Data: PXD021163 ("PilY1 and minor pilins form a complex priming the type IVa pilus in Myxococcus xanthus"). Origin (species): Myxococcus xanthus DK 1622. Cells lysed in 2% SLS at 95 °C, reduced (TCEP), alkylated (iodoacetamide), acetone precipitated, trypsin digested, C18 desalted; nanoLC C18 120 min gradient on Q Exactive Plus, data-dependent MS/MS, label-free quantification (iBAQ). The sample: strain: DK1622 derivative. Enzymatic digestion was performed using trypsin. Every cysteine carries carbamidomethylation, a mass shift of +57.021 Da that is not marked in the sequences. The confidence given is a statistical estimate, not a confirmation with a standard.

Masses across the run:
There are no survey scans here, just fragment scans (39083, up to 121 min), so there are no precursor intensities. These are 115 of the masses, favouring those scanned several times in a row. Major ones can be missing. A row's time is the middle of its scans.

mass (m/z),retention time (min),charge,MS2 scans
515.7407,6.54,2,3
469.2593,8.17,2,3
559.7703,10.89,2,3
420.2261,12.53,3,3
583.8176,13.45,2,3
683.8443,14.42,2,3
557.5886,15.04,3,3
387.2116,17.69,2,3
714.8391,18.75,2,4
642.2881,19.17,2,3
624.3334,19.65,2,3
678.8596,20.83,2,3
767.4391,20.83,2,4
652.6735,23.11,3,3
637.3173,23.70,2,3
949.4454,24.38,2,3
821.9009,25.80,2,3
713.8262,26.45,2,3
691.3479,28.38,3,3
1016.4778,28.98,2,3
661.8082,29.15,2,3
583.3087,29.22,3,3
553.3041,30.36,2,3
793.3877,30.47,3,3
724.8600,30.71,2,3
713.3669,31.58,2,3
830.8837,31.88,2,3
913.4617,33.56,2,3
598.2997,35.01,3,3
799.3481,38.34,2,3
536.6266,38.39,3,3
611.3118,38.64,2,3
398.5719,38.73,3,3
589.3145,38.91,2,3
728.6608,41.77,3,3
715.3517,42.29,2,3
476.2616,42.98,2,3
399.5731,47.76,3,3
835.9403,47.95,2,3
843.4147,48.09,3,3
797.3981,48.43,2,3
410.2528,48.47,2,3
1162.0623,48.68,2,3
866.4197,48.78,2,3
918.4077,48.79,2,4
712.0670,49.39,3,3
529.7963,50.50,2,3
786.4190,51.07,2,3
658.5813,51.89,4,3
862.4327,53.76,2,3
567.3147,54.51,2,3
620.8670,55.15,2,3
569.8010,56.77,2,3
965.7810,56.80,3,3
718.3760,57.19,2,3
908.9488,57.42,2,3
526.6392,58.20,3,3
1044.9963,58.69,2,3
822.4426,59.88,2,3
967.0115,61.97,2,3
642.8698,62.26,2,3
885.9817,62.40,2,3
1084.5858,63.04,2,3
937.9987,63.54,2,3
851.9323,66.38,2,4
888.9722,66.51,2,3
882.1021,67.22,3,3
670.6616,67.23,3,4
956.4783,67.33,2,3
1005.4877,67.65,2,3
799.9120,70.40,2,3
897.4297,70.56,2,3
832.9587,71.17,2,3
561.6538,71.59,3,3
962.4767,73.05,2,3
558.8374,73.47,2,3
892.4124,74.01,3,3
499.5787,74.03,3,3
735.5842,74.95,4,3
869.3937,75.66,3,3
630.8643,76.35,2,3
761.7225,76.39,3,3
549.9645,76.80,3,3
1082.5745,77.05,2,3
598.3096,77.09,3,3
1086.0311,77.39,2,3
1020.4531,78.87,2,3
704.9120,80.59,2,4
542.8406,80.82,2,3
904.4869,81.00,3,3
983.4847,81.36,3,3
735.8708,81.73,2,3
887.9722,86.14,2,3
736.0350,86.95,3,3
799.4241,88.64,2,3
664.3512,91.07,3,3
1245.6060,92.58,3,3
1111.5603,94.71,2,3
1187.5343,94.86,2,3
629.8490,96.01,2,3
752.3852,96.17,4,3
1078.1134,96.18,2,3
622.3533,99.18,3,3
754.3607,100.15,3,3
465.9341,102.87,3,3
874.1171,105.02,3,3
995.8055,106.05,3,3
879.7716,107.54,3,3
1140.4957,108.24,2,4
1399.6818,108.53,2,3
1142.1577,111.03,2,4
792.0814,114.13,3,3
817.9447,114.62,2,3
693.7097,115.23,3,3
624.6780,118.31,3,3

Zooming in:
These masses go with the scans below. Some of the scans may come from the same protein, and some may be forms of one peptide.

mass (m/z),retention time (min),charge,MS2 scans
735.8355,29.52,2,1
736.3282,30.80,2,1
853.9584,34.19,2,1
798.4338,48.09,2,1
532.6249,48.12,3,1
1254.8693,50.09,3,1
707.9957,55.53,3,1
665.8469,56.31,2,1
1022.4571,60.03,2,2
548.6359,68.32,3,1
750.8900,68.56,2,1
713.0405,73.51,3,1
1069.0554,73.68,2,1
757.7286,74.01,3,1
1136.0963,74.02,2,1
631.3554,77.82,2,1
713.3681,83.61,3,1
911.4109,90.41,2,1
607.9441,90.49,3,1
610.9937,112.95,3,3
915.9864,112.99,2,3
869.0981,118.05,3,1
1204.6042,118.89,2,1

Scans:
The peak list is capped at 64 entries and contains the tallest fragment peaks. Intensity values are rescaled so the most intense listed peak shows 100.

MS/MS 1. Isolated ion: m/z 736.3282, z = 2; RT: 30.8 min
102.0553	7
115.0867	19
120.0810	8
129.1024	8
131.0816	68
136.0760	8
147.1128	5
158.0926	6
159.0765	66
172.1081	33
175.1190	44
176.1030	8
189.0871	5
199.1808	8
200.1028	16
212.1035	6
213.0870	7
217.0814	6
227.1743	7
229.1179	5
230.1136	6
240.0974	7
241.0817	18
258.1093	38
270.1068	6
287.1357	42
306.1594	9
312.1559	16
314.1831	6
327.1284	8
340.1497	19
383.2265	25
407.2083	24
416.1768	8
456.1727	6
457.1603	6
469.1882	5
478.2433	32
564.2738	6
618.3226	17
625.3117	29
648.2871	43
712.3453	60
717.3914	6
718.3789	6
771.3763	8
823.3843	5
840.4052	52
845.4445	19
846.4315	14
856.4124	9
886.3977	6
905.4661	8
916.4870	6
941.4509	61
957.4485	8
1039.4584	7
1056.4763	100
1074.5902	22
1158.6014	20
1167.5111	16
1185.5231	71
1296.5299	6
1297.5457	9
Plausible peptides:
1) SAQEN[Deamidated]TQSFATMR (99%)
Fragment annotation:
y1	175.1190
y2	306.1594
y3	407.2083
y4	478.2433
y5	625.3117
y6	712.3453
y7	840.4052
y8	941.4509
y9	1056.4763
y10	1185.5231
b2	159.0765
b3	287.1357
b4	416.1768
b12	1297.5457
y1-NH3	158.0926
y7-NH3	823.3843
y9-NH3	1039.4584
y10-H2O	1167.5111
y11-H2O++	648.2871
b3-NH3	270.1068
a2	131.0816
internal AQ-CO	172.1081
internal N[Deamidated]T-CO	189.0871
internal AQ	200.1028
internal TQ-H2O	212.1035
internal N[Deamidated]T	217.0814
internal TQ	230.1136
internal QE-H2O	240.0974
internal QE	258.1093
Imm-E	102.0553
Imm-F	120.0810

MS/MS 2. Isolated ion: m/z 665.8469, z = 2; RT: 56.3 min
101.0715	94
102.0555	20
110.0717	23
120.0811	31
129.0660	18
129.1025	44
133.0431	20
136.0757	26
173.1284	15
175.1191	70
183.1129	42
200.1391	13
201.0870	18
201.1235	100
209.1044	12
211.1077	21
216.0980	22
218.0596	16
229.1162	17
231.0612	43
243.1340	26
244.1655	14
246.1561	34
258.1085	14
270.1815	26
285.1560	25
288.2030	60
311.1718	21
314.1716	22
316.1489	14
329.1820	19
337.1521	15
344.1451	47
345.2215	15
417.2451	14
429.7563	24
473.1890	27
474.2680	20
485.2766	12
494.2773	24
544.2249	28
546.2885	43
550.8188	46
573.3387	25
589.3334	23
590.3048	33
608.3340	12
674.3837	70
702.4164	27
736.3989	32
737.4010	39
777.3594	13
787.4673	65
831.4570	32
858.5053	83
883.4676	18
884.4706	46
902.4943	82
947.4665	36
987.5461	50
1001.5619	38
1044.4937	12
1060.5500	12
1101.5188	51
Plausible peptides:
1) DDLEALKEELR (99%)
Fragment annotation:
y1	175.1191
y2	288.2030
y3	417.2451
y4	546.2885
y5	674.3837
y6	787.4673
y7	858.5053
y7++	429.7563
y8	987.5461
y8++	494.2773
y9++	550.8188
y10++	608.3340
b2	231.0612
b3	344.1451
b4	473.1890
b5	544.2249
y5-NH3++	329.1820
y8-H2O++	485.2766
a3	316.1489
internal LEA	314.1716
Imm-E	102.0555
Likely also present: EVGCFYVEVAR (2+, m/z 664.82): b2 229.1162, y2 246.1561, y3 345.2215, y4 474.2680, y5 573.3387, y6 736.3989, y7 883.4676

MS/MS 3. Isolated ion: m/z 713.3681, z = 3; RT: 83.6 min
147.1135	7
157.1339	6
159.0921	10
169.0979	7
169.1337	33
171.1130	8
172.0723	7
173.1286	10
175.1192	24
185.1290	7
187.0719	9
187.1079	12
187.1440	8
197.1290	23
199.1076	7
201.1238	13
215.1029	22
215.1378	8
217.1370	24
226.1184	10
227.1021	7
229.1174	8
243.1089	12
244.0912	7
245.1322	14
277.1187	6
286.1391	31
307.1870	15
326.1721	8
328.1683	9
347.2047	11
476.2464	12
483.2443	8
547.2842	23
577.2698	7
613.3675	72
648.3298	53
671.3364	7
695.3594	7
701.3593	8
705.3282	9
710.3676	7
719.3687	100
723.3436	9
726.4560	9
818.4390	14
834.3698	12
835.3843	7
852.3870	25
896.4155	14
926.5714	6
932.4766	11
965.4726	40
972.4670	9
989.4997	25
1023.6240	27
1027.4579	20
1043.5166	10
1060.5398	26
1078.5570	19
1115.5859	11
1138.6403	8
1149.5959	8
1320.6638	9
Plausible peptides:
1) KN[Deamidated]FQGFELIAGNVATAEATR (90%)
Fragment annotation:
y1	175.1192
y3	347.2047
y4	476.2464
y5	547.2842
y6	648.3298
y7	719.3687
y8	818.4390
y9	932.4766
y10	989.4997
y11	1060.5398
b6	723.3436
b7	852.3870
b8	965.4726
b8++	483.2443
b9	1078.5570
b10	1149.5959
b12	1320.6638
b13++	710.3676
y7-H2O	701.3593
y10-NH3	972.4670
y11-NH3	1043.5166
b2-H2O	226.1184
b2-NH3	227.1021
b6-H2O	705.3282
b7-H2O	834.3698
internal IA-CO	157.1339
internal VA	171.1130
internal GN	172.0723
internal IA	185.1290
internal AGN	243.1089
internal FE	277.1187

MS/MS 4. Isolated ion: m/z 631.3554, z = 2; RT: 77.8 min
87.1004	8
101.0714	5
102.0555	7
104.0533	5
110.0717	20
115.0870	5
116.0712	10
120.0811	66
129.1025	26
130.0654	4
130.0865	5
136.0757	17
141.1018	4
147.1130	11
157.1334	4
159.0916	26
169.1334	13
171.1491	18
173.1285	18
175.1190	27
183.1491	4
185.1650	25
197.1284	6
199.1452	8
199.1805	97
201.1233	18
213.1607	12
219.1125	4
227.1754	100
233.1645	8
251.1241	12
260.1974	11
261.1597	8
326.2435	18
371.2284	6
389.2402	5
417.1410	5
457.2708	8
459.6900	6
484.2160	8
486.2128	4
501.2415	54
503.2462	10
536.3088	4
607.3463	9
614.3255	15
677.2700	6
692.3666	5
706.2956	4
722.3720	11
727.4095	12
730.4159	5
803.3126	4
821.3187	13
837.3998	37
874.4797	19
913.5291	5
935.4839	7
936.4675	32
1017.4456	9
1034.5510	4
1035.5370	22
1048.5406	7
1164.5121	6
Plausible peptides:
1) LLVVN[Deamidated]DAFELK (99%)
Fragment annotation:
y1	147.1130
y2	260.1974
y3	389.2402
y4	536.3088
y5	607.3463
y6	722.3720
y7	837.3998
y8	936.4675
y9	1035.5370
b2	227.1754
b3	326.2435
y1-H2O	129.1025
y1-NH3	130.0865
y3-H2O	371.2284
a2	199.1805
internal VV-CO	171.1491
internal LV-CO	185.1650
internal VV	199.1452
internal LV	213.1607
internal AF	219.1125
Imm-E	102.0555
Imm-F	120.0811

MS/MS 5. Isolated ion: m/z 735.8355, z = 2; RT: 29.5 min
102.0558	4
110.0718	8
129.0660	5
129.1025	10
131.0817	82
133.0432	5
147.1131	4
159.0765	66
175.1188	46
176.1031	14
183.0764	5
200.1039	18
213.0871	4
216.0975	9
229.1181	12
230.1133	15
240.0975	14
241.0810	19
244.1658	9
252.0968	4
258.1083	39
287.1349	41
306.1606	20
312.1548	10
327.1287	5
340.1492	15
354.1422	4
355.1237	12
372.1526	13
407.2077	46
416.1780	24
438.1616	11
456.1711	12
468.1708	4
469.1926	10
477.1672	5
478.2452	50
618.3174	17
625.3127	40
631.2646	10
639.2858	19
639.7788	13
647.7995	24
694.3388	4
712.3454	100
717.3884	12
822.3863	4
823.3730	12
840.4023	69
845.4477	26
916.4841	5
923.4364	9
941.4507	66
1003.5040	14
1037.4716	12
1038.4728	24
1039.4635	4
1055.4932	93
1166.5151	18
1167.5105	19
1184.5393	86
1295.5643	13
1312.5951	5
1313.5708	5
Compared with scan 1, the neutral mass is about 0.99 Da lighter. Shared peaks include that scan's y1, y2, y3, y4, y5, y6, y7 and y8. Moved by the same mass: scan 1's y9 to 1055.4932, y10 to 1184.5393.
Plausible peptides:
1) SAQENTQSFATMR (99%)
Fragment annotation:
y1	175.1188
y2	306.1606
y3	407.2077
y4	478.2452
y5	625.3127
y6	712.3454
y7	840.4023
y8	941.4507
y9	1055.4932
y10	1184.5393
y11	1312.5951
b2	159.0765
b3	287.1349
b4	416.1780
b6	631.2646
y6-H2O	694.3388
y7-H2O	822.3863
y7-NH3	823.3730
y8-H2O	923.4364
y9-NH3	1038.4728
y10-NH3	1167.5105
y11-NH3	1295.5643
y11-H2O++	647.7995
a2	131.0817
internal AQ	200.1039
internal NT	216.0975
internal TQ	230.1133
internal QE-H2O	240.0975
internal QE	258.1083
internal QEN-H2O	354.1422
internal QEN	372.1526
Imm-E	102.0558

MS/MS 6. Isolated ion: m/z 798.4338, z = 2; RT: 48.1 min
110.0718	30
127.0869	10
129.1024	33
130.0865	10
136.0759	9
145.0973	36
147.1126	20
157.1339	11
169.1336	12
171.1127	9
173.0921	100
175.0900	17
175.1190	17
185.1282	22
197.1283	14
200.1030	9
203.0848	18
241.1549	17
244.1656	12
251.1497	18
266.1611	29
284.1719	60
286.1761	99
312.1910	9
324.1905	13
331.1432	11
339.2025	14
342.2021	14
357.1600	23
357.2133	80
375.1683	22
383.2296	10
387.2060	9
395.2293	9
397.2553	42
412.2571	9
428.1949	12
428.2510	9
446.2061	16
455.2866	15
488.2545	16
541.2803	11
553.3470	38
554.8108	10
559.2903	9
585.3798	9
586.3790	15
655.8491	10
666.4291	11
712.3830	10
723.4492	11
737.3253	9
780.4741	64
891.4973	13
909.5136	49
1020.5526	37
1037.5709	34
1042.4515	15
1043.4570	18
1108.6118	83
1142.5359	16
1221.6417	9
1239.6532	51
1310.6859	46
Plausible peptides:
1) TAIAMAQEGGIGVIHK (99%)
Fragment annotation:
y1	147.1126
y2	284.1719
y3	397.2553
y5	553.3470
y6	666.4291
y7	723.4492
y8	780.4741
y9	909.5136
y10	1037.5709
y11	1108.6118
y11++	554.8108
y12	1239.6532
y13	1310.6859
y13++	655.8491
y14++	712.3830
b2	173.0921
b3	286.1761
b4	357.2133
b5	488.2545
b6	559.2903
y1-H2O	129.1024
y1-NH3	130.0865
y2-H2O	266.1611
y9-H2O	891.4973
y10-NH3	1020.5526
y12-H2O	1221.6417
b4-H2O	339.2025
b6-H2O	541.2803
a2	145.0973
internal AI-CO	157.1339
internal GI	171.1127
internal AM-CO	175.0900
internal AI	185.1282
internal AQ	200.1030
internal AM	203.0848
internal IH	251.1497
internal MAQ	331.1432
internal AIAM	387.2060
Imm-H	110.0718

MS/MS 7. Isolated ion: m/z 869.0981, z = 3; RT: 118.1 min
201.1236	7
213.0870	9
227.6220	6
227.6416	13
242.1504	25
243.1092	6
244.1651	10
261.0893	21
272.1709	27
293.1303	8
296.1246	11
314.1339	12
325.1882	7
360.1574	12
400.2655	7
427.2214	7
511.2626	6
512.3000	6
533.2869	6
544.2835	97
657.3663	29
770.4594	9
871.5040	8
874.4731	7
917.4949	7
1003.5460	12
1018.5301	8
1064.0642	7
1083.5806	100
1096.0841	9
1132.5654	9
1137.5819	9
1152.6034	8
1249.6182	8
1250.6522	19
Plausible peptides:
1) MEVLGLDNFIMGAMPDTLLPGNTR (90%)
Fragment annotation:
y5	544.2835
y6	657.3663
y7	770.4594
y8	871.5040
y10	1083.5806
b2	261.0893
b3	360.1574
b10	1132.5654
y10-H2O++	533.2869
internal PD	213.0870
internal PDT-H2O	296.1246
internal PDT	314.1339
internal PDTL	427.2214

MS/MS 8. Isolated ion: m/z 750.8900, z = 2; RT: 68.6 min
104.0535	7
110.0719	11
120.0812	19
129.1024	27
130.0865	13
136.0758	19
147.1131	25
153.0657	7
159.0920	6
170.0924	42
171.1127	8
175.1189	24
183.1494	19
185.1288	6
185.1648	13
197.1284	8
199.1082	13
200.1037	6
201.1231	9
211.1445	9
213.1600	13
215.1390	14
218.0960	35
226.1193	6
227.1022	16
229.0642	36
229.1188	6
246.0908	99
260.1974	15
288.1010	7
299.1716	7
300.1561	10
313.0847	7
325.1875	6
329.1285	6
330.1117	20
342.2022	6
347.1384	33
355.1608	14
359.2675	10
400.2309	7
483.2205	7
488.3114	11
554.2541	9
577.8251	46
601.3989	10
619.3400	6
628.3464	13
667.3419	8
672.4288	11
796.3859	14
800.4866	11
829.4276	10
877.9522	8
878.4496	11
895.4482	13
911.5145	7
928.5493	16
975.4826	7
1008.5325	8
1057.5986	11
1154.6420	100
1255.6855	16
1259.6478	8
Plausible peptides:
1) NMTPEQQALEVLK (99%)
Fragment annotation:
y1	147.1131
y2	260.1974
y3	359.2675
y4	488.3114
y5	601.3989
y6	672.4288
y7	800.4866
y8	928.5493
y9	1057.5986
y10	1154.6420
y10++	577.8251
y11	1255.6855
y11++	628.3464
b2	246.0908
b3	347.1384
y1-H2O	129.1024
y1-NH3	130.0865
y8-NH3	911.5145
y11-H2O++	619.3400
b2-NH3	229.0642
b3-H2O	329.1285
b3-NH3	330.1117
a2	218.0960
internal TP-CO	171.1127
internal AL	185.1288
internal VL-CO	185.1648
internal TP	199.1082
internal QA	200.1037
internal EV-CO	201.1231
internal VL	213.1600
internal PE	227.1022
internal EV	229.1188
internal LEV	342.2022
internal PEQ	355.1608
internal PEQQ	483.2205
internal PEQQA	554.2541
internal PEQQAL	667.3419
Imm-M	104.0535

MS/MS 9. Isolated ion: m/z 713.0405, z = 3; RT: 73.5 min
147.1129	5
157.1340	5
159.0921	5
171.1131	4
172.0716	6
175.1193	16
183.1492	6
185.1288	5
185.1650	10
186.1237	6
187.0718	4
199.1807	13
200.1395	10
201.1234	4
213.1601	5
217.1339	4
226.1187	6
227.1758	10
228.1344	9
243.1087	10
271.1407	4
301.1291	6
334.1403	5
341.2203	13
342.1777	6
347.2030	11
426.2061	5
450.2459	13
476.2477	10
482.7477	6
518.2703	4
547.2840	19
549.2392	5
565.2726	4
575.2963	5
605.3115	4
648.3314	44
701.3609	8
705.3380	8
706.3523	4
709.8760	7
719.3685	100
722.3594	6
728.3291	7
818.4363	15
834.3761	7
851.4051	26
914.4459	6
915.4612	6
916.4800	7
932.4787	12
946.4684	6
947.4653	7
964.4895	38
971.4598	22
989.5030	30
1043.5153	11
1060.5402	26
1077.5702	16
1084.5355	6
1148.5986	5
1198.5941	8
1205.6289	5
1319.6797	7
Against scan 3, this peptide measures about 0.98 Da lighter. The peaks in common include scan 3's y4, y5, y6, y7, y8, y9, y10 and y11. Shifted by that mass, divided by the ion's charge: that scan's b6 to 722.3594, b7 to 851.4051, b8 to 964.4895, b8++ to 482.7477, b9 to 1077.5702.
Plausible peptides:
1) KNFQGFELIAGNVATAEATR (99%)
Fragment annotation:
y1	175.1193
y3	347.2030
y4	476.2477
y5	547.2840
y6	648.3314
y7	719.3685
y8	818.4363
y9	932.4787
y10	989.5030
y11	1060.5402
b4	518.2703
b5	575.2963
b6	722.3594
b7	851.4051
b7++	426.2061
b8	964.4895
b8++	482.7477
b9	1077.5702
b10	1148.5986
b11	1205.6289
b12	1319.6797
b13++	709.8760
y7-H2O	701.3609
y9-NH3	915.4612
y11-NH3	1043.5153
b2-NH3	226.1187
b6-NH3	705.3380
b7-NH3	834.3761
b8-NH3	947.4653
internal IA-CO	157.1340
internal VA	171.1131
internal GN	172.0716
internal IA	185.1288
internal LI-CO	199.1807
internal LI	227.1758
internal AGN	243.1087
internal GNV	271.1407
internal GFE	334.1403
internal AGNV	342.1777

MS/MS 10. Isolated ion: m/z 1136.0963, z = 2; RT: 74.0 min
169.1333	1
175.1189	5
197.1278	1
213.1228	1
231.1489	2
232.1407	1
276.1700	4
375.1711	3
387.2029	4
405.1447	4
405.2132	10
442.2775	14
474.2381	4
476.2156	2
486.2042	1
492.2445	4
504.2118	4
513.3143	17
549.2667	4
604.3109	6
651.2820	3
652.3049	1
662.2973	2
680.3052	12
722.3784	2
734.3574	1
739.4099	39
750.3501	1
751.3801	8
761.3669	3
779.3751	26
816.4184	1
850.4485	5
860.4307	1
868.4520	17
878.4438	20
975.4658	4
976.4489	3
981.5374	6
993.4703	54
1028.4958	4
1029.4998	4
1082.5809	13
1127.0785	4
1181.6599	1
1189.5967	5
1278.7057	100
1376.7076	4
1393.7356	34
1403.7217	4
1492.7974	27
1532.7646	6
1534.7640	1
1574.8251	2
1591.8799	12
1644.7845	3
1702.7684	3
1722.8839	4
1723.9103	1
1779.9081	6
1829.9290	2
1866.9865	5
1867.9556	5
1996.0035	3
Plausible peptides:
1) KFESGMVVDPVTIEPEAPLGR (90%)
Fragment annotation:
y1	175.1189
y2	232.1407
y4	442.2775
y5	513.3143
y7	739.4099
y8	868.4520
y9	981.5374
y10	1082.5809
y11	1181.6599
y12	1278.7057
y13	1393.7356
y14	1492.7974
y15	1591.8799
y19	1996.0035
b2	276.1700
b3	405.2132
b4	492.2445
b5	549.2667
b6	680.3052
b7	779.3751
b8	878.4438
b9	993.4703
b11	1189.5967
b13	1403.7217
b14	1532.7646
y7-NH3	722.3784
y8-H2O	850.4485
y13-NH3	1376.7076
b3-H2O	387.2029
b4-H2O	474.2381
b6-H2O	662.2973
b7-H2O	761.3669
b8-H2O	860.4307
b9-H2O	975.4658
b9-NH3	976.4489
a7	751.3801
precursor-H2O++	1127.0785
internal PV-CO	169.1333
internal PV	197.1278
internal SGMV	375.1711
internal ESGM	405.1447

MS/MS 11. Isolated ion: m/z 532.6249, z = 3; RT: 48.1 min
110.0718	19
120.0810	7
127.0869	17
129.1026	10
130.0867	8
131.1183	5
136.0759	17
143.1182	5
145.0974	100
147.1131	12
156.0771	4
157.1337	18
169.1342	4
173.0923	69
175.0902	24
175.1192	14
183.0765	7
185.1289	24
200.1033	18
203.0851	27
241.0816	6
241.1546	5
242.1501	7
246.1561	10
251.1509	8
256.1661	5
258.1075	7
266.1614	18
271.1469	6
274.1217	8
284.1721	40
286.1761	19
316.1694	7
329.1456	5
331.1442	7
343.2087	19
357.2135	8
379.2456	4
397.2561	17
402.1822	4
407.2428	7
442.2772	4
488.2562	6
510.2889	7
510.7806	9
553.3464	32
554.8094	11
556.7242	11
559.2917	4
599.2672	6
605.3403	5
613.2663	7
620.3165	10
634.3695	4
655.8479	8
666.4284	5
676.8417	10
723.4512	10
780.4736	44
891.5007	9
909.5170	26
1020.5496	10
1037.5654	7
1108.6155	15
Same neutral mass as scan 6, in a different charge state and at about the same time. Recurring here: scan 6's y6, y7, y8, y9, y10, y11, y11++ and y13++.
Plausible peptides:
1) TAIAMAQEGGIGVIHK (99%)
Fragment annotation:
y1	147.1131
y2	284.1721
y3	397.2561
y5	553.3464
y6	666.4284
y7	723.4512
y8	780.4736
y9	909.5170
y10	1037.5654
y11	1108.6155
y11++	554.8094
y13++	655.8479
b2	173.0923
b3	286.1761
b4	357.2135
b5	488.2562
b6	559.2917
y1-H2O	129.1026
y1-NH3	130.0867
y2-H2O	266.1614
y3-H2O	379.2456
y9-H2O	891.5007
y10-NH3	1020.5496
y10-H2O++	510.2889
y10-NH3++	510.7806
a2	145.0974
internal AI-CO	157.1337
internal AM-CO	175.0902
internal AI	185.1289
internal AQ	200.1033
internal AM	203.0851
internal IH	251.1509
internal AIA	256.1661
internal QE	258.1075
internal AMA	274.1217
internal IAM	316.1694
internal AQE	329.1456
internal MAQ	331.1442
internal AMAQ	402.1822
internal GVIH	407.2428
Imm-H	110.0718

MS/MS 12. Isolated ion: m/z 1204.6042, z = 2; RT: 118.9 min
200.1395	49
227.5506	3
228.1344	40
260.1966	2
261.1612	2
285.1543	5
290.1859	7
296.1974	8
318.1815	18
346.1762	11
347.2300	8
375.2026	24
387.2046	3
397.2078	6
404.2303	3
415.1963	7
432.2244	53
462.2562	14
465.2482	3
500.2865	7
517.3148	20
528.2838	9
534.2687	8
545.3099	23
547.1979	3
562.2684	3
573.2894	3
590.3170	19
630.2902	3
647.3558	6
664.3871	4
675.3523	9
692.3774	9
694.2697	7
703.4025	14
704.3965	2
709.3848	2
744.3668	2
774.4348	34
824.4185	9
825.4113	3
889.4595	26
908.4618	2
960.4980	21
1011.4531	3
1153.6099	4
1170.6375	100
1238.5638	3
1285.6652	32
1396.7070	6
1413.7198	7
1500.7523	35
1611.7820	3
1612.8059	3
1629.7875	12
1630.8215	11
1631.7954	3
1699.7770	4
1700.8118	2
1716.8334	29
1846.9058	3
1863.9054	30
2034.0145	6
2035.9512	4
Plausible peptides:
1) NIFGIFSESQDPLADALQDSIK (50%)
2) NLFGIFSESQDPLADALQDSIK (50%)
Mass alone cannot separate the I and L versions.
Fragment annotation (first sequence):
y2	260.1966
y3	347.2300
y4	462.2562
y5	590.3170
y6	703.4025
y7	774.4348
y8	889.4595
y9	960.4980
y11	1170.6375
y12	1285.6652
y13	1413.7198
y14	1500.7523
y15	1629.7875
y16	1716.8334
y17	1863.9054
y19	2034.0145
b2	228.1344
b3	375.2026
b4	432.2244
b5	545.3099
b6	692.3774
b8	908.4618
b11	1238.5638
y5-NH3	573.2894
y11-NH3	1153.6099
y13-NH3	1396.7070
y15-H2O	1611.7820
b4-NH3	415.1963
b5-NH3	528.2838
b6-NH3	675.3523
a2	200.1395
a4	404.2303
a5	517.3148
a6	664.3871
internal IF	261.1612
internal IFG	318.1815
internal DPLA	397.2078
internal FGIF	465.2482

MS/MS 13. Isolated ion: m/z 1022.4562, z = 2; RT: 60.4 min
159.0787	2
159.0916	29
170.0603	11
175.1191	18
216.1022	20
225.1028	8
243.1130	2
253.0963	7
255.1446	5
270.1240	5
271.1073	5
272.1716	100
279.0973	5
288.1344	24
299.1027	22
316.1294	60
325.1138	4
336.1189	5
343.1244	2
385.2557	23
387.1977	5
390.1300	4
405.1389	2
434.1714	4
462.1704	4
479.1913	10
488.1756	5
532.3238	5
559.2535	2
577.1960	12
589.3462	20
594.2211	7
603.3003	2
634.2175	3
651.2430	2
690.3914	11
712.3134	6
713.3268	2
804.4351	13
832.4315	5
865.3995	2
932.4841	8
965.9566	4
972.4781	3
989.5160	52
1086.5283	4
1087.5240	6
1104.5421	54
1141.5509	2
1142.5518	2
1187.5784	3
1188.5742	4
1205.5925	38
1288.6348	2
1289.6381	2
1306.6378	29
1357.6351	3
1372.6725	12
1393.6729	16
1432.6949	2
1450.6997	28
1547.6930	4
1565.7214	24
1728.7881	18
Plausible peptides:
1) WEYDGSTTN[Deamidated]GQNTGFIPR (99%)
Fragment annotation:
y1	175.1191
y2	272.1716
y3	385.2557
y4	532.3238
y5	589.3462
y6	690.3914
y7	804.4351
y9	989.5160
y10	1104.5421
y11	1205.5925
y11++	603.3003
y12	1306.6378
y13	1393.6729
y14	1450.6997
y15	1565.7214
y16	1728.7881
b2	316.1294
b3	479.1913
b4	594.2211
b5	651.2430
y2-NH3	255.1446
y10-H2O	1086.5283
y10-NH3	1087.5240
y11-H2O	1187.5784
y11-NH3	1188.5742
y12-H2O	1288.6348
y14-H2O	1432.6949
a2	288.1344
internal YD	279.0973
internal YDG	336.1189
Imm-W	159.0916
y12-H2O iso1	1289.6381

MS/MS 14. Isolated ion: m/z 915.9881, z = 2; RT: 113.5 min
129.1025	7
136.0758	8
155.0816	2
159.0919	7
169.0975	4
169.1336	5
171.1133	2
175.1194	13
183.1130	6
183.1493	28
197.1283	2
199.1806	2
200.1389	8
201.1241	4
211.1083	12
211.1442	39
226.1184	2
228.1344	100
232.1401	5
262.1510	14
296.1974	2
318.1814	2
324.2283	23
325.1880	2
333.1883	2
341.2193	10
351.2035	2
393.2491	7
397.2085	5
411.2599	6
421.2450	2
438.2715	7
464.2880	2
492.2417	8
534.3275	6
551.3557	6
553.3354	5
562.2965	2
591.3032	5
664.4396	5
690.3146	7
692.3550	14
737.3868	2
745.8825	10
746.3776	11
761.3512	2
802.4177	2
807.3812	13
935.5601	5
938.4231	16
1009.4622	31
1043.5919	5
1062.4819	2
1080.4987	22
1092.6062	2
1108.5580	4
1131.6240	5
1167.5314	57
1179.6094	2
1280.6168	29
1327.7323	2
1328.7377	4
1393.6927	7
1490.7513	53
Plausible peptides:
1) LNIPLLSAAMDTVTESR (99%)
Fragment annotation:
y1	175.1194
y2	262.1510
y4	492.2417
y6	692.3550
y7	807.3812
y8	938.4231
y9	1009.4622
y10	1080.4987
y11	1167.5314
y12	1280.6168
y13	1393.6927
y14	1490.7513
y14++	745.8825
y15++	802.4177
b2	228.1344
b3	341.2193
b4	438.2715
b5	551.3557
b6	664.4396
y10-H2O	1062.4819
b2-NH3	211.1083
b4-NH3	421.2450
b5-NH3	534.3275
a2	200.1389
internal LS-H2O	183.1130
internal IP-CO	183.1493
internal LS	201.1241
internal IP	211.1442
internal IPL	324.2283
internal NIP	325.1880
internal PLLS	411.2599
internal PLLSAA	553.3354
y14++ iso1	746.3776

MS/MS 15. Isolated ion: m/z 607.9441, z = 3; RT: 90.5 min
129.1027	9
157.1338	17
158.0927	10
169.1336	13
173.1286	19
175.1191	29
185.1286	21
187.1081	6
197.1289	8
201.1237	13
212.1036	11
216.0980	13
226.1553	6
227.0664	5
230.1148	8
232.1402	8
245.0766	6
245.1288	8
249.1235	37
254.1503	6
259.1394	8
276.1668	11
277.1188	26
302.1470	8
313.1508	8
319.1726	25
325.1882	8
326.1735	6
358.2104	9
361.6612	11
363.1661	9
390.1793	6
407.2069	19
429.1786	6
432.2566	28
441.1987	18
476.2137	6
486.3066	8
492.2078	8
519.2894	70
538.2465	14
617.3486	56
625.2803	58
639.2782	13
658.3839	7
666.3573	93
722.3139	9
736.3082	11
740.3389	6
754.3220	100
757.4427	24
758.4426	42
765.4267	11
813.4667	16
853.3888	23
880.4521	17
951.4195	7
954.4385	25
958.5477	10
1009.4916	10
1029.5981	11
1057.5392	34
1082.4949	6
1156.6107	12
Plausible peptides:
1) FETNFTQTVESMMTR (99%)
Fragment annotation:
y1	175.1191
y2	276.1668
y3	407.2069
y4	538.2465
y5	625.2803
y6	754.3220
y7	853.3888
y8	954.4385
y9	1082.4949
b2	277.1188
b4	492.2078
b5	639.2782
y1-NH3	158.0927
y2-NH3	259.1394
y3-NH3	390.1793
y6-H2O	736.3082
b6-H2O	722.3139
b8-H2O	951.4195
a2	249.1235
internal TNF	363.1661

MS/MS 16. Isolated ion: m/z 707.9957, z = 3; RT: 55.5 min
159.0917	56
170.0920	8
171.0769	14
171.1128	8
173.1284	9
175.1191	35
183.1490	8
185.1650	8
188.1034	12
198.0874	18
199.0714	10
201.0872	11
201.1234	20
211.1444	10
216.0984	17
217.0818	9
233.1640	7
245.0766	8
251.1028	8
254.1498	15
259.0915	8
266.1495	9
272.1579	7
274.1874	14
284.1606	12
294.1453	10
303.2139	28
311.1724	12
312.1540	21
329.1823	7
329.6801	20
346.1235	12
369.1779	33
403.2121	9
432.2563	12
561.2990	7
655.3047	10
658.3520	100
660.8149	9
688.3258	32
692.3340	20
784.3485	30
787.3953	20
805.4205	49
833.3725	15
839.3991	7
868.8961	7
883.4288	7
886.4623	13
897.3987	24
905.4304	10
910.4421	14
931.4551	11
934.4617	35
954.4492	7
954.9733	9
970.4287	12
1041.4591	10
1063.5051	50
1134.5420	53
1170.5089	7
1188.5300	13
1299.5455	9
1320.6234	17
Plausible peptides:
1) QSIGATDEWAEEFPEEKR (99%)
Fragment annotation:
y1	175.1191
y2	303.2139
y3	432.2563
y4	561.2990
y5	658.3520
y5++	329.6801
y6	805.4205
y6++	403.2121
y7	934.4617
y8	1063.5051
y9	1134.5420
y10	1320.6234
y10++	660.8149
y13++	833.3725
y14++	868.8961
y15++	897.3987
b2	216.0984
b3	329.1823
b2-H2O	198.0874
b2-NH3	199.0714
b3-H2O	311.1724
b3-NH3	312.1540
b4-NH3	369.1779
b7-H2O	655.3047
b8-H2O	784.3485
b9-H2O	970.4287
b10-H2O	1041.4591
b11-H2O	1170.5089
b12-H2O	1299.5455
a2	188.1034
internal IG	171.1128
internal SI-CO	173.1284
internal AE	201.0872
internal SI	201.1234
internal TD	217.0818
internal DE	245.0766
internal EE	259.0915
internal TDE	346.1235
Imm-W	159.0917

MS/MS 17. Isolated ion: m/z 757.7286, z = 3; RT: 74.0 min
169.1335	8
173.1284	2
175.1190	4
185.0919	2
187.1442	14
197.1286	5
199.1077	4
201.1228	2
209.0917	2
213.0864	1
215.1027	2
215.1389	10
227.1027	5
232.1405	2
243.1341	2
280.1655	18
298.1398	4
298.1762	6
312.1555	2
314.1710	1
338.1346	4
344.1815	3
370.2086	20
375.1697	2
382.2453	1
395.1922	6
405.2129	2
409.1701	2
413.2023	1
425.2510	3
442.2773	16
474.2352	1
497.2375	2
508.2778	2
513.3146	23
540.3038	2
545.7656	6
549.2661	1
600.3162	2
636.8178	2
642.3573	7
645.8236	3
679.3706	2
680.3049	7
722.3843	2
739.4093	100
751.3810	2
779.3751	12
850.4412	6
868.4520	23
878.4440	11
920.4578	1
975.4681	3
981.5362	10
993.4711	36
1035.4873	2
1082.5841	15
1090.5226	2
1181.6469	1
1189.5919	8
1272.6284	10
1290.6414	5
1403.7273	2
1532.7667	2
Same neutral mass as scan 10, at another charge and at about the same time. Shared peaks include that scan's y2, y4, y5, y7, y8, y9, y10 and y11.
Plausible peptides:
1) KFESGMVVDPVTIEPEAPLGR (99%)
Fragment annotation:
y1	175.1190
y2	232.1405
y4	442.2773
y5	513.3146
y6	642.3573
y7	739.4093
y7++	370.2086
y8	868.4520
y9	981.5362
y10	1082.5841
y11	1181.6469
b3	405.2129
b5	549.2661
b6	680.3049
b7	779.3751
b8	878.4440
b9	993.4711
b9++	497.2375
b10	1090.5226
b10++	545.7656
b11	1189.5919
b12	1290.6414
b12++	645.8236
b13	1403.7273
b14	1532.7667
y4-NH3	425.2510
y7-NH3	722.3843
y8-H2O	850.4412
b4-H2O	474.2352
b9-H2O	975.4681
b12-H2O	1272.6284
b12-H2O++	636.8178
a7	751.3810
internal PV-CO	169.1335
internal VT-CO	173.1284
internal DP-CO	185.0919
internal TI-CO	187.1442
internal PV	197.1286
internal EP-CO	199.1077
internal VT	201.1228
internal EP-H2O	209.0917
internal DP	213.0864
internal VD	215.1027
internal TI	215.1389
internal EP	227.1027
internal IE	243.1341
internal PVT-H2O	280.1655
internal PEA	298.1398
internal PVT	298.1762
internal VDP	312.1555
internal VVD	314.1710
internal TIE	344.1815
internal SGMV	375.1697
internal PEAP	395.1922
internal DPVT	413.2023
internal PEAPL	508.2778
internal PVTIE	540.3038

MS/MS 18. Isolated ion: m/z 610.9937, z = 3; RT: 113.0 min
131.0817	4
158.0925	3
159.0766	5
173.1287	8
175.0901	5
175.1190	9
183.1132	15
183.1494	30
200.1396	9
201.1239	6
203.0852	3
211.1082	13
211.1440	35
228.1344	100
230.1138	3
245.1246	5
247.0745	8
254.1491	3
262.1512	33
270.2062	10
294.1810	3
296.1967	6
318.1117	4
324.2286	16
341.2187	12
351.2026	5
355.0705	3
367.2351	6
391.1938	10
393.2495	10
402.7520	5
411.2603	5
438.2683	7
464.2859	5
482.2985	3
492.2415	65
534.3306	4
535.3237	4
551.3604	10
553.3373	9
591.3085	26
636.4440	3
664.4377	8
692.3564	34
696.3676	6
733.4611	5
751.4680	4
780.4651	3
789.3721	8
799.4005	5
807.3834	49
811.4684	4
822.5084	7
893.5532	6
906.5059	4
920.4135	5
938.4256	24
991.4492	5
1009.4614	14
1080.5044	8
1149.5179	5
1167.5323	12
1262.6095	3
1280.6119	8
The same neutral mass as scan 14, in a different charge state. Recurring here: that scan's y4, y6, y7, y8, y9, y10, y11 and y12.
Plausible peptides:
1) LNIPLLSAAMDTVTESR (99%)
Fragment annotation:
y1	175.1190
y2	262.1512
y3	391.1938
y4	492.2415
y5	591.3085
y6	692.3564
y7	807.3834
y8	938.4256
y9	1009.4614
y10	1080.5044
y11	1167.5323
y12	1280.6119
b2	228.1344
b3	341.2187
b4	438.2683
b5	551.3604
b6	664.4377
b7	751.4680
b8	822.5084
b9	893.5532
y1-NH3	158.0925
y2-NH3	245.1246
y7-H2O	789.3721
y8-H2O	920.4135
y9-H2O	991.4492
y11-H2O	1149.5179
y12-H2O	1262.6095
b2-NH3	211.1082
b5-NH3	534.3306
b7-H2O	733.4611
a2	200.1396
a6	636.4440
internal SA-CO	131.0817
internal SA	159.0766
internal LS-CO	173.1287
internal AM-CO	175.0901
internal LS-H2O	183.1132
internal IP-CO	183.1494
internal LS	201.1239
internal AM	203.0852
internal IP	211.1440
internal SAA	230.1138
internal MD	247.0745
internal AMD	318.1117
internal IPL	324.2286
internal PLLS	411.2603
internal PLLSA	482.2985
internal PLLSAA	553.3373

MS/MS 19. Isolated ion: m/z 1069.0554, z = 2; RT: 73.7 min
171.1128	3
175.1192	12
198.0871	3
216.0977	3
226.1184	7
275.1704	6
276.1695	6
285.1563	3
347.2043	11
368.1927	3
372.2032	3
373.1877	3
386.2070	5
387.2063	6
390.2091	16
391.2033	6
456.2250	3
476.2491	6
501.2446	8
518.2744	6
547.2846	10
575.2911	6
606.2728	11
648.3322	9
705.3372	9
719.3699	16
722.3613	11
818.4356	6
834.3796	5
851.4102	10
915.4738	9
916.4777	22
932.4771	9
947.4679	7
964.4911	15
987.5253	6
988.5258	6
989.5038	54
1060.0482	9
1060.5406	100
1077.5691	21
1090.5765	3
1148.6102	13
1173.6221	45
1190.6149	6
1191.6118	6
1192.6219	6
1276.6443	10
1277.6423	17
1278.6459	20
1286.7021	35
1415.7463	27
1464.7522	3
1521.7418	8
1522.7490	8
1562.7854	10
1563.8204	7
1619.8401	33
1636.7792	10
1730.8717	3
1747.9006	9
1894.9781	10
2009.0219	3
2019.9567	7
Same neutral mass as scan 9, at another charge and at about the same time. Recurring here: scan 9's y4, y5, y6, y7, y8, y9, y10 and y11.
Plausible peptides:
1) KNFQGFELIAGNVATAEATR (99%)
Fragment annotation:
y1	175.1192
y2	276.1695
y3	347.2043
y4	476.2491
y5	547.2846
y6	648.3322
y7	719.3699
y8	818.4356
y9	932.4771
y10	989.5038
y11	1060.5406
y12	1173.6221
y13	1286.7021
y14	1415.7463
y16	1619.8401
y17	1747.9006
y18	1894.9781
y19	2009.0219
b3	390.2091
b4	518.2744
b5	575.2911
b6	722.3613
b7	851.4102
b8	964.4911
b9	1077.5691
b10	1148.6102
y17-NH3	1730.8717
b2-NH3	226.1184
b3-H2O	372.2032
b3-NH3	373.1877
b4-NH3	501.2446
b6-NH3	705.3372
b7-NH3	834.3796
b8-NH3	947.4679
precursor-H2O++	1060.0482
internal VA	171.1128
internal NVA	285.1563
internal NVAT	386.2070

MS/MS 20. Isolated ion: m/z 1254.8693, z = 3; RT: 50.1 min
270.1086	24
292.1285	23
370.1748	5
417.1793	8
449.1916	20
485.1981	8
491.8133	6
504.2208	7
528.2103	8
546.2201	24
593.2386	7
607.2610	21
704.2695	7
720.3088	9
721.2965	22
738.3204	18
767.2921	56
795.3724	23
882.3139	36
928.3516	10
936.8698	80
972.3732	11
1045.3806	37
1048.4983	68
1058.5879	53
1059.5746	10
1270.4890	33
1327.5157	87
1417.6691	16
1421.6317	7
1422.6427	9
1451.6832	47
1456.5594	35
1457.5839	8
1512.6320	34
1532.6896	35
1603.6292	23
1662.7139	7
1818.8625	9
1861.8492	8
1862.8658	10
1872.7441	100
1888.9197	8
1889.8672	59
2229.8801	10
Plausible peptides:
1) AYGFGNQPGRPGSGAN[Deamidated]GQTAPGDFEGPQYDCGTGGCR with an M+1 precursor (90%)
Fragment annotation:
y4	449.1916
y6	607.2610
y7	767.2921
y8	882.3139
y9	1045.3806
y11	1270.4890
y12	1327.5157
y13	1456.5594
y14	1603.6292
y17	1872.7441
y17++	936.8698
y18++	972.3732
y21	2229.8801
y30++	1512.6320
b3	292.1285
b7	738.3204
b10	1048.4983
b15	1417.6691
b16	1532.6896
b20	1889.8672
y17-NH3++	928.3516
b6-NH3	593.2386
b7-H2O	720.3088
b7-NH3	721.2965
a20	1861.8492
internal PGD	270.1086
internal PGSGA	370.1748
internal PGDF	417.1793
internal PGSGAN[Deamidated]	485.1981
internal PGDFE	546.2201
a20 iso1	1862.8658

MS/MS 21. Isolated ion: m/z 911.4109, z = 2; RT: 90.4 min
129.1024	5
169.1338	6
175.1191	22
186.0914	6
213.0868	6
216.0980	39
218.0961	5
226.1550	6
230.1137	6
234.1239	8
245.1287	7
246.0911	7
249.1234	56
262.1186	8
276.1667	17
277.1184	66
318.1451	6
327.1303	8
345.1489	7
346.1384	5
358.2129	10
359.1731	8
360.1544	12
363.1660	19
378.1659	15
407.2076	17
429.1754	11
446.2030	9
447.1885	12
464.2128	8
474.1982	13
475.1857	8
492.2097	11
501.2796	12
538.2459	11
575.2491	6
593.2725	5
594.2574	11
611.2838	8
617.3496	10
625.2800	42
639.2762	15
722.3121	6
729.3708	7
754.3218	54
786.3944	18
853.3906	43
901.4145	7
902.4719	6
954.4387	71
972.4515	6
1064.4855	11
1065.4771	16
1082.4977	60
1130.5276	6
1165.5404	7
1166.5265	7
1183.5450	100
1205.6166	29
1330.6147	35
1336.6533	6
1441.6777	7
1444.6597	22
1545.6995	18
Same neutral mass as scan 15, at another charge and at about the same time. The peaks in common include scan 15's y2, y3, y4, y5, y6, y7, y8 and y9.
Plausible peptides:
1) FETNFTQTVESMMTR (99%)
Fragment annotation:
y1	175.1191
y2	276.1667
y3	407.2076
y4	538.2459
y5	625.2800
y6	754.3218
y7	853.3906
y8	954.4387
y9	1082.4977
y10	1183.5450
y11	1330.6147
y12	1444.6597
y13	1545.6995
b2	277.1184
b3	378.1659
b4	492.2097
b5	639.2762
y9-H2O	1064.4855
y9-NH3	1065.4771
y10-H2O	1165.5404
y10-NH3	1166.5265
b3-H2O	360.1544
b4-H2O	474.1982
b4-NH3	475.1857
b6-H2O	722.3121
a2	249.1234
a4	464.2128
a5	611.2838
internal TN	216.0980
internal TQ	230.1137
internal NF-CO	234.1239
internal NF	262.1186
internal TNF	363.1660
internal VESM	447.1885

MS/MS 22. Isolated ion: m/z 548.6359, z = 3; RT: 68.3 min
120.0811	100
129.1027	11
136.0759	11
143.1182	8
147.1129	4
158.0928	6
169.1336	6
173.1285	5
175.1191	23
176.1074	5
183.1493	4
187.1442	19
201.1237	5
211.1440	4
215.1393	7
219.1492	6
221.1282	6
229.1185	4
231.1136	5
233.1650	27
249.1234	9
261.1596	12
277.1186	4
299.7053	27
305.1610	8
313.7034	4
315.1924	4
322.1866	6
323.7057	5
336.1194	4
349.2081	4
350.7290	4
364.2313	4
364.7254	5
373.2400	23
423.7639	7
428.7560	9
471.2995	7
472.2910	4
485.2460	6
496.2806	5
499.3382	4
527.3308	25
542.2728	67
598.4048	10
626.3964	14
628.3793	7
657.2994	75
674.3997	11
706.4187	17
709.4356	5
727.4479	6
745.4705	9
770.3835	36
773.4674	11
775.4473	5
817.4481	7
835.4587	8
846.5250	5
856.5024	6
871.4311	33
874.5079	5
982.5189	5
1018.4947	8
Plausible peptides:
1) RKLEVFTLDGYFR (99%)
Fragment annotation:
y1	175.1191
y2	322.1866
y3	485.2460
y4	542.2728
y5	657.2994
y6	770.3835
y7	871.4311
y8	1018.4947
b4	527.3308
b5	626.3964
b5++	313.7034
b6	773.4674
b7	874.5079
y1-NH3	158.0928
y2-NH3	305.1610
b7-H2O	856.5024
b7-H2O++	428.7560
a4	499.3382
a5	598.4048
a6	745.4705
a7	846.5250
internal TL-CO	187.1442
internal EV-CO	201.1237
internal TL	215.1393
internal FT-CO	221.1282
internal EV	229.1185
internal FT-H2O	231.1136
internal FT	249.1234
internal DGY	336.1194
Imm-F	120.0811
Imm-Y	136.0759

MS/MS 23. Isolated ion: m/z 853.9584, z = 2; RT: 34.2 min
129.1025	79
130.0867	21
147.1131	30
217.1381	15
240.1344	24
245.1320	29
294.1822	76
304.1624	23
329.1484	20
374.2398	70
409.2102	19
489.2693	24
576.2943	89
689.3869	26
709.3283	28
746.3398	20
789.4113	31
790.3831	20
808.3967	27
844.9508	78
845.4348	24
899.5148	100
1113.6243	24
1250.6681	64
Plausible peptides:
1) EAQKHDVPIISDGGIK (99%)
Fragment annotation:
y1	147.1131
y4	374.2398
y5	489.2693
y6	576.2943
y7	689.3869
y9	899.5148
y11	1113.6243
y12	1250.6681
b3	329.1484
b6	709.3283
b7	808.3967
y1-H2O	129.1025
y1-NH3	130.0867
b7-H2O	790.3831
precursor-H2O++	844.9508
precursor-NH3++	845.4348

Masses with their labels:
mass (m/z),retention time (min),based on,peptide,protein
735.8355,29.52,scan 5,SAQENTQSFATMR,TIGR04551 family protein (Q1CZV5)
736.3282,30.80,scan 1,SAQEN[Deamidated]TQSFATMR,TIGR04551 family protein (Q1CZV5)
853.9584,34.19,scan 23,EAQKHDVPIISDGGIK,guaB
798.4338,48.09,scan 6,TAIAMAQEGGIGVIHK,guaB
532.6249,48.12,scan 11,TAIAMAQEGGIGVIHK,guaB
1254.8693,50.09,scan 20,AYGFGNQPGRPGSGAN[Deamidated]GQTAPGDFEGPQYDCGTGGCR with an M+1 precursor,TIGR04551 family protein (Q1CZV5)
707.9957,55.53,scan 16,QSIGATDEWAEEFPEEKR,TIGR04551 family protein (Q1CZV5)
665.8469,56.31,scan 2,DDLEALKEELR,TIGR04551 family protein (Q1CZV5)
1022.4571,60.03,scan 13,WEYDGSTTN[Deamidated]GQNTGFIPR,TIGR04551 family protein (Q1CZV5)
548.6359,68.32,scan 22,RKLEVFTLDGYFR,TIGR04551 family protein (Q1CZV5)
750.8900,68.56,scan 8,NMTPEQQALEVLK,guaB
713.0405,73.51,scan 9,KNFQGFELIAGNVATAEATR,guaB
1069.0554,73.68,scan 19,KNFQGFELIAGNVATAEATR,guaB
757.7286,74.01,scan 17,KFESGMVVDPVTIEPEAPLGR,guaB
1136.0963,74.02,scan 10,KFESGMVVDPVTIEPEAPLGR,guaB
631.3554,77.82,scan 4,LLVVN[Deamidated]DAFELK,guaB
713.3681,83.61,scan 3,KN[Deamidated]FQGFELIAGNVATAEATR,guaB
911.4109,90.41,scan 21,FETNFTQTVESMMTR,guaB
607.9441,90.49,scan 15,FETNFTQTVESMMTR,guaB
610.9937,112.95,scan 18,LNIPLLSAAMDTVTESR,guaB
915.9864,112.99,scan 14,LNIPLLSAAMDTVTESR,guaB
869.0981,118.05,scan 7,MEVLGLDNFIMGAMPDTLLPGNTR,TIGR04551 family protein (Q1CZV5)
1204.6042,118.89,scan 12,NIFGIFSESQDPLADALQDSIK (I or L uncertain),TIGR04551 family protein (Q1CZV5)

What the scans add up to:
- Scans 1, 2, 5, 7, 12, 13, 16, 20 and 22: 8 peptides of TIGR04551 family protein (MXAN_5931, Q1CZV5). These scans cover residues 130-140, 150-179, 205-217, 234-279, 408-425 and 509-545 of its 671 residues.
- Scans 3, 4, 6, 8, 9, 10, 11, 14, 15, 17, 18, 19, 21 and 23: 8 peptides of Inosine-5'-monophosphate dehydrogenase (guaB, Q1D5W4). These scans cover residues 41-86, 89-109, 141-155, 181-191, 264-283 and 325-340 of its 485 residues.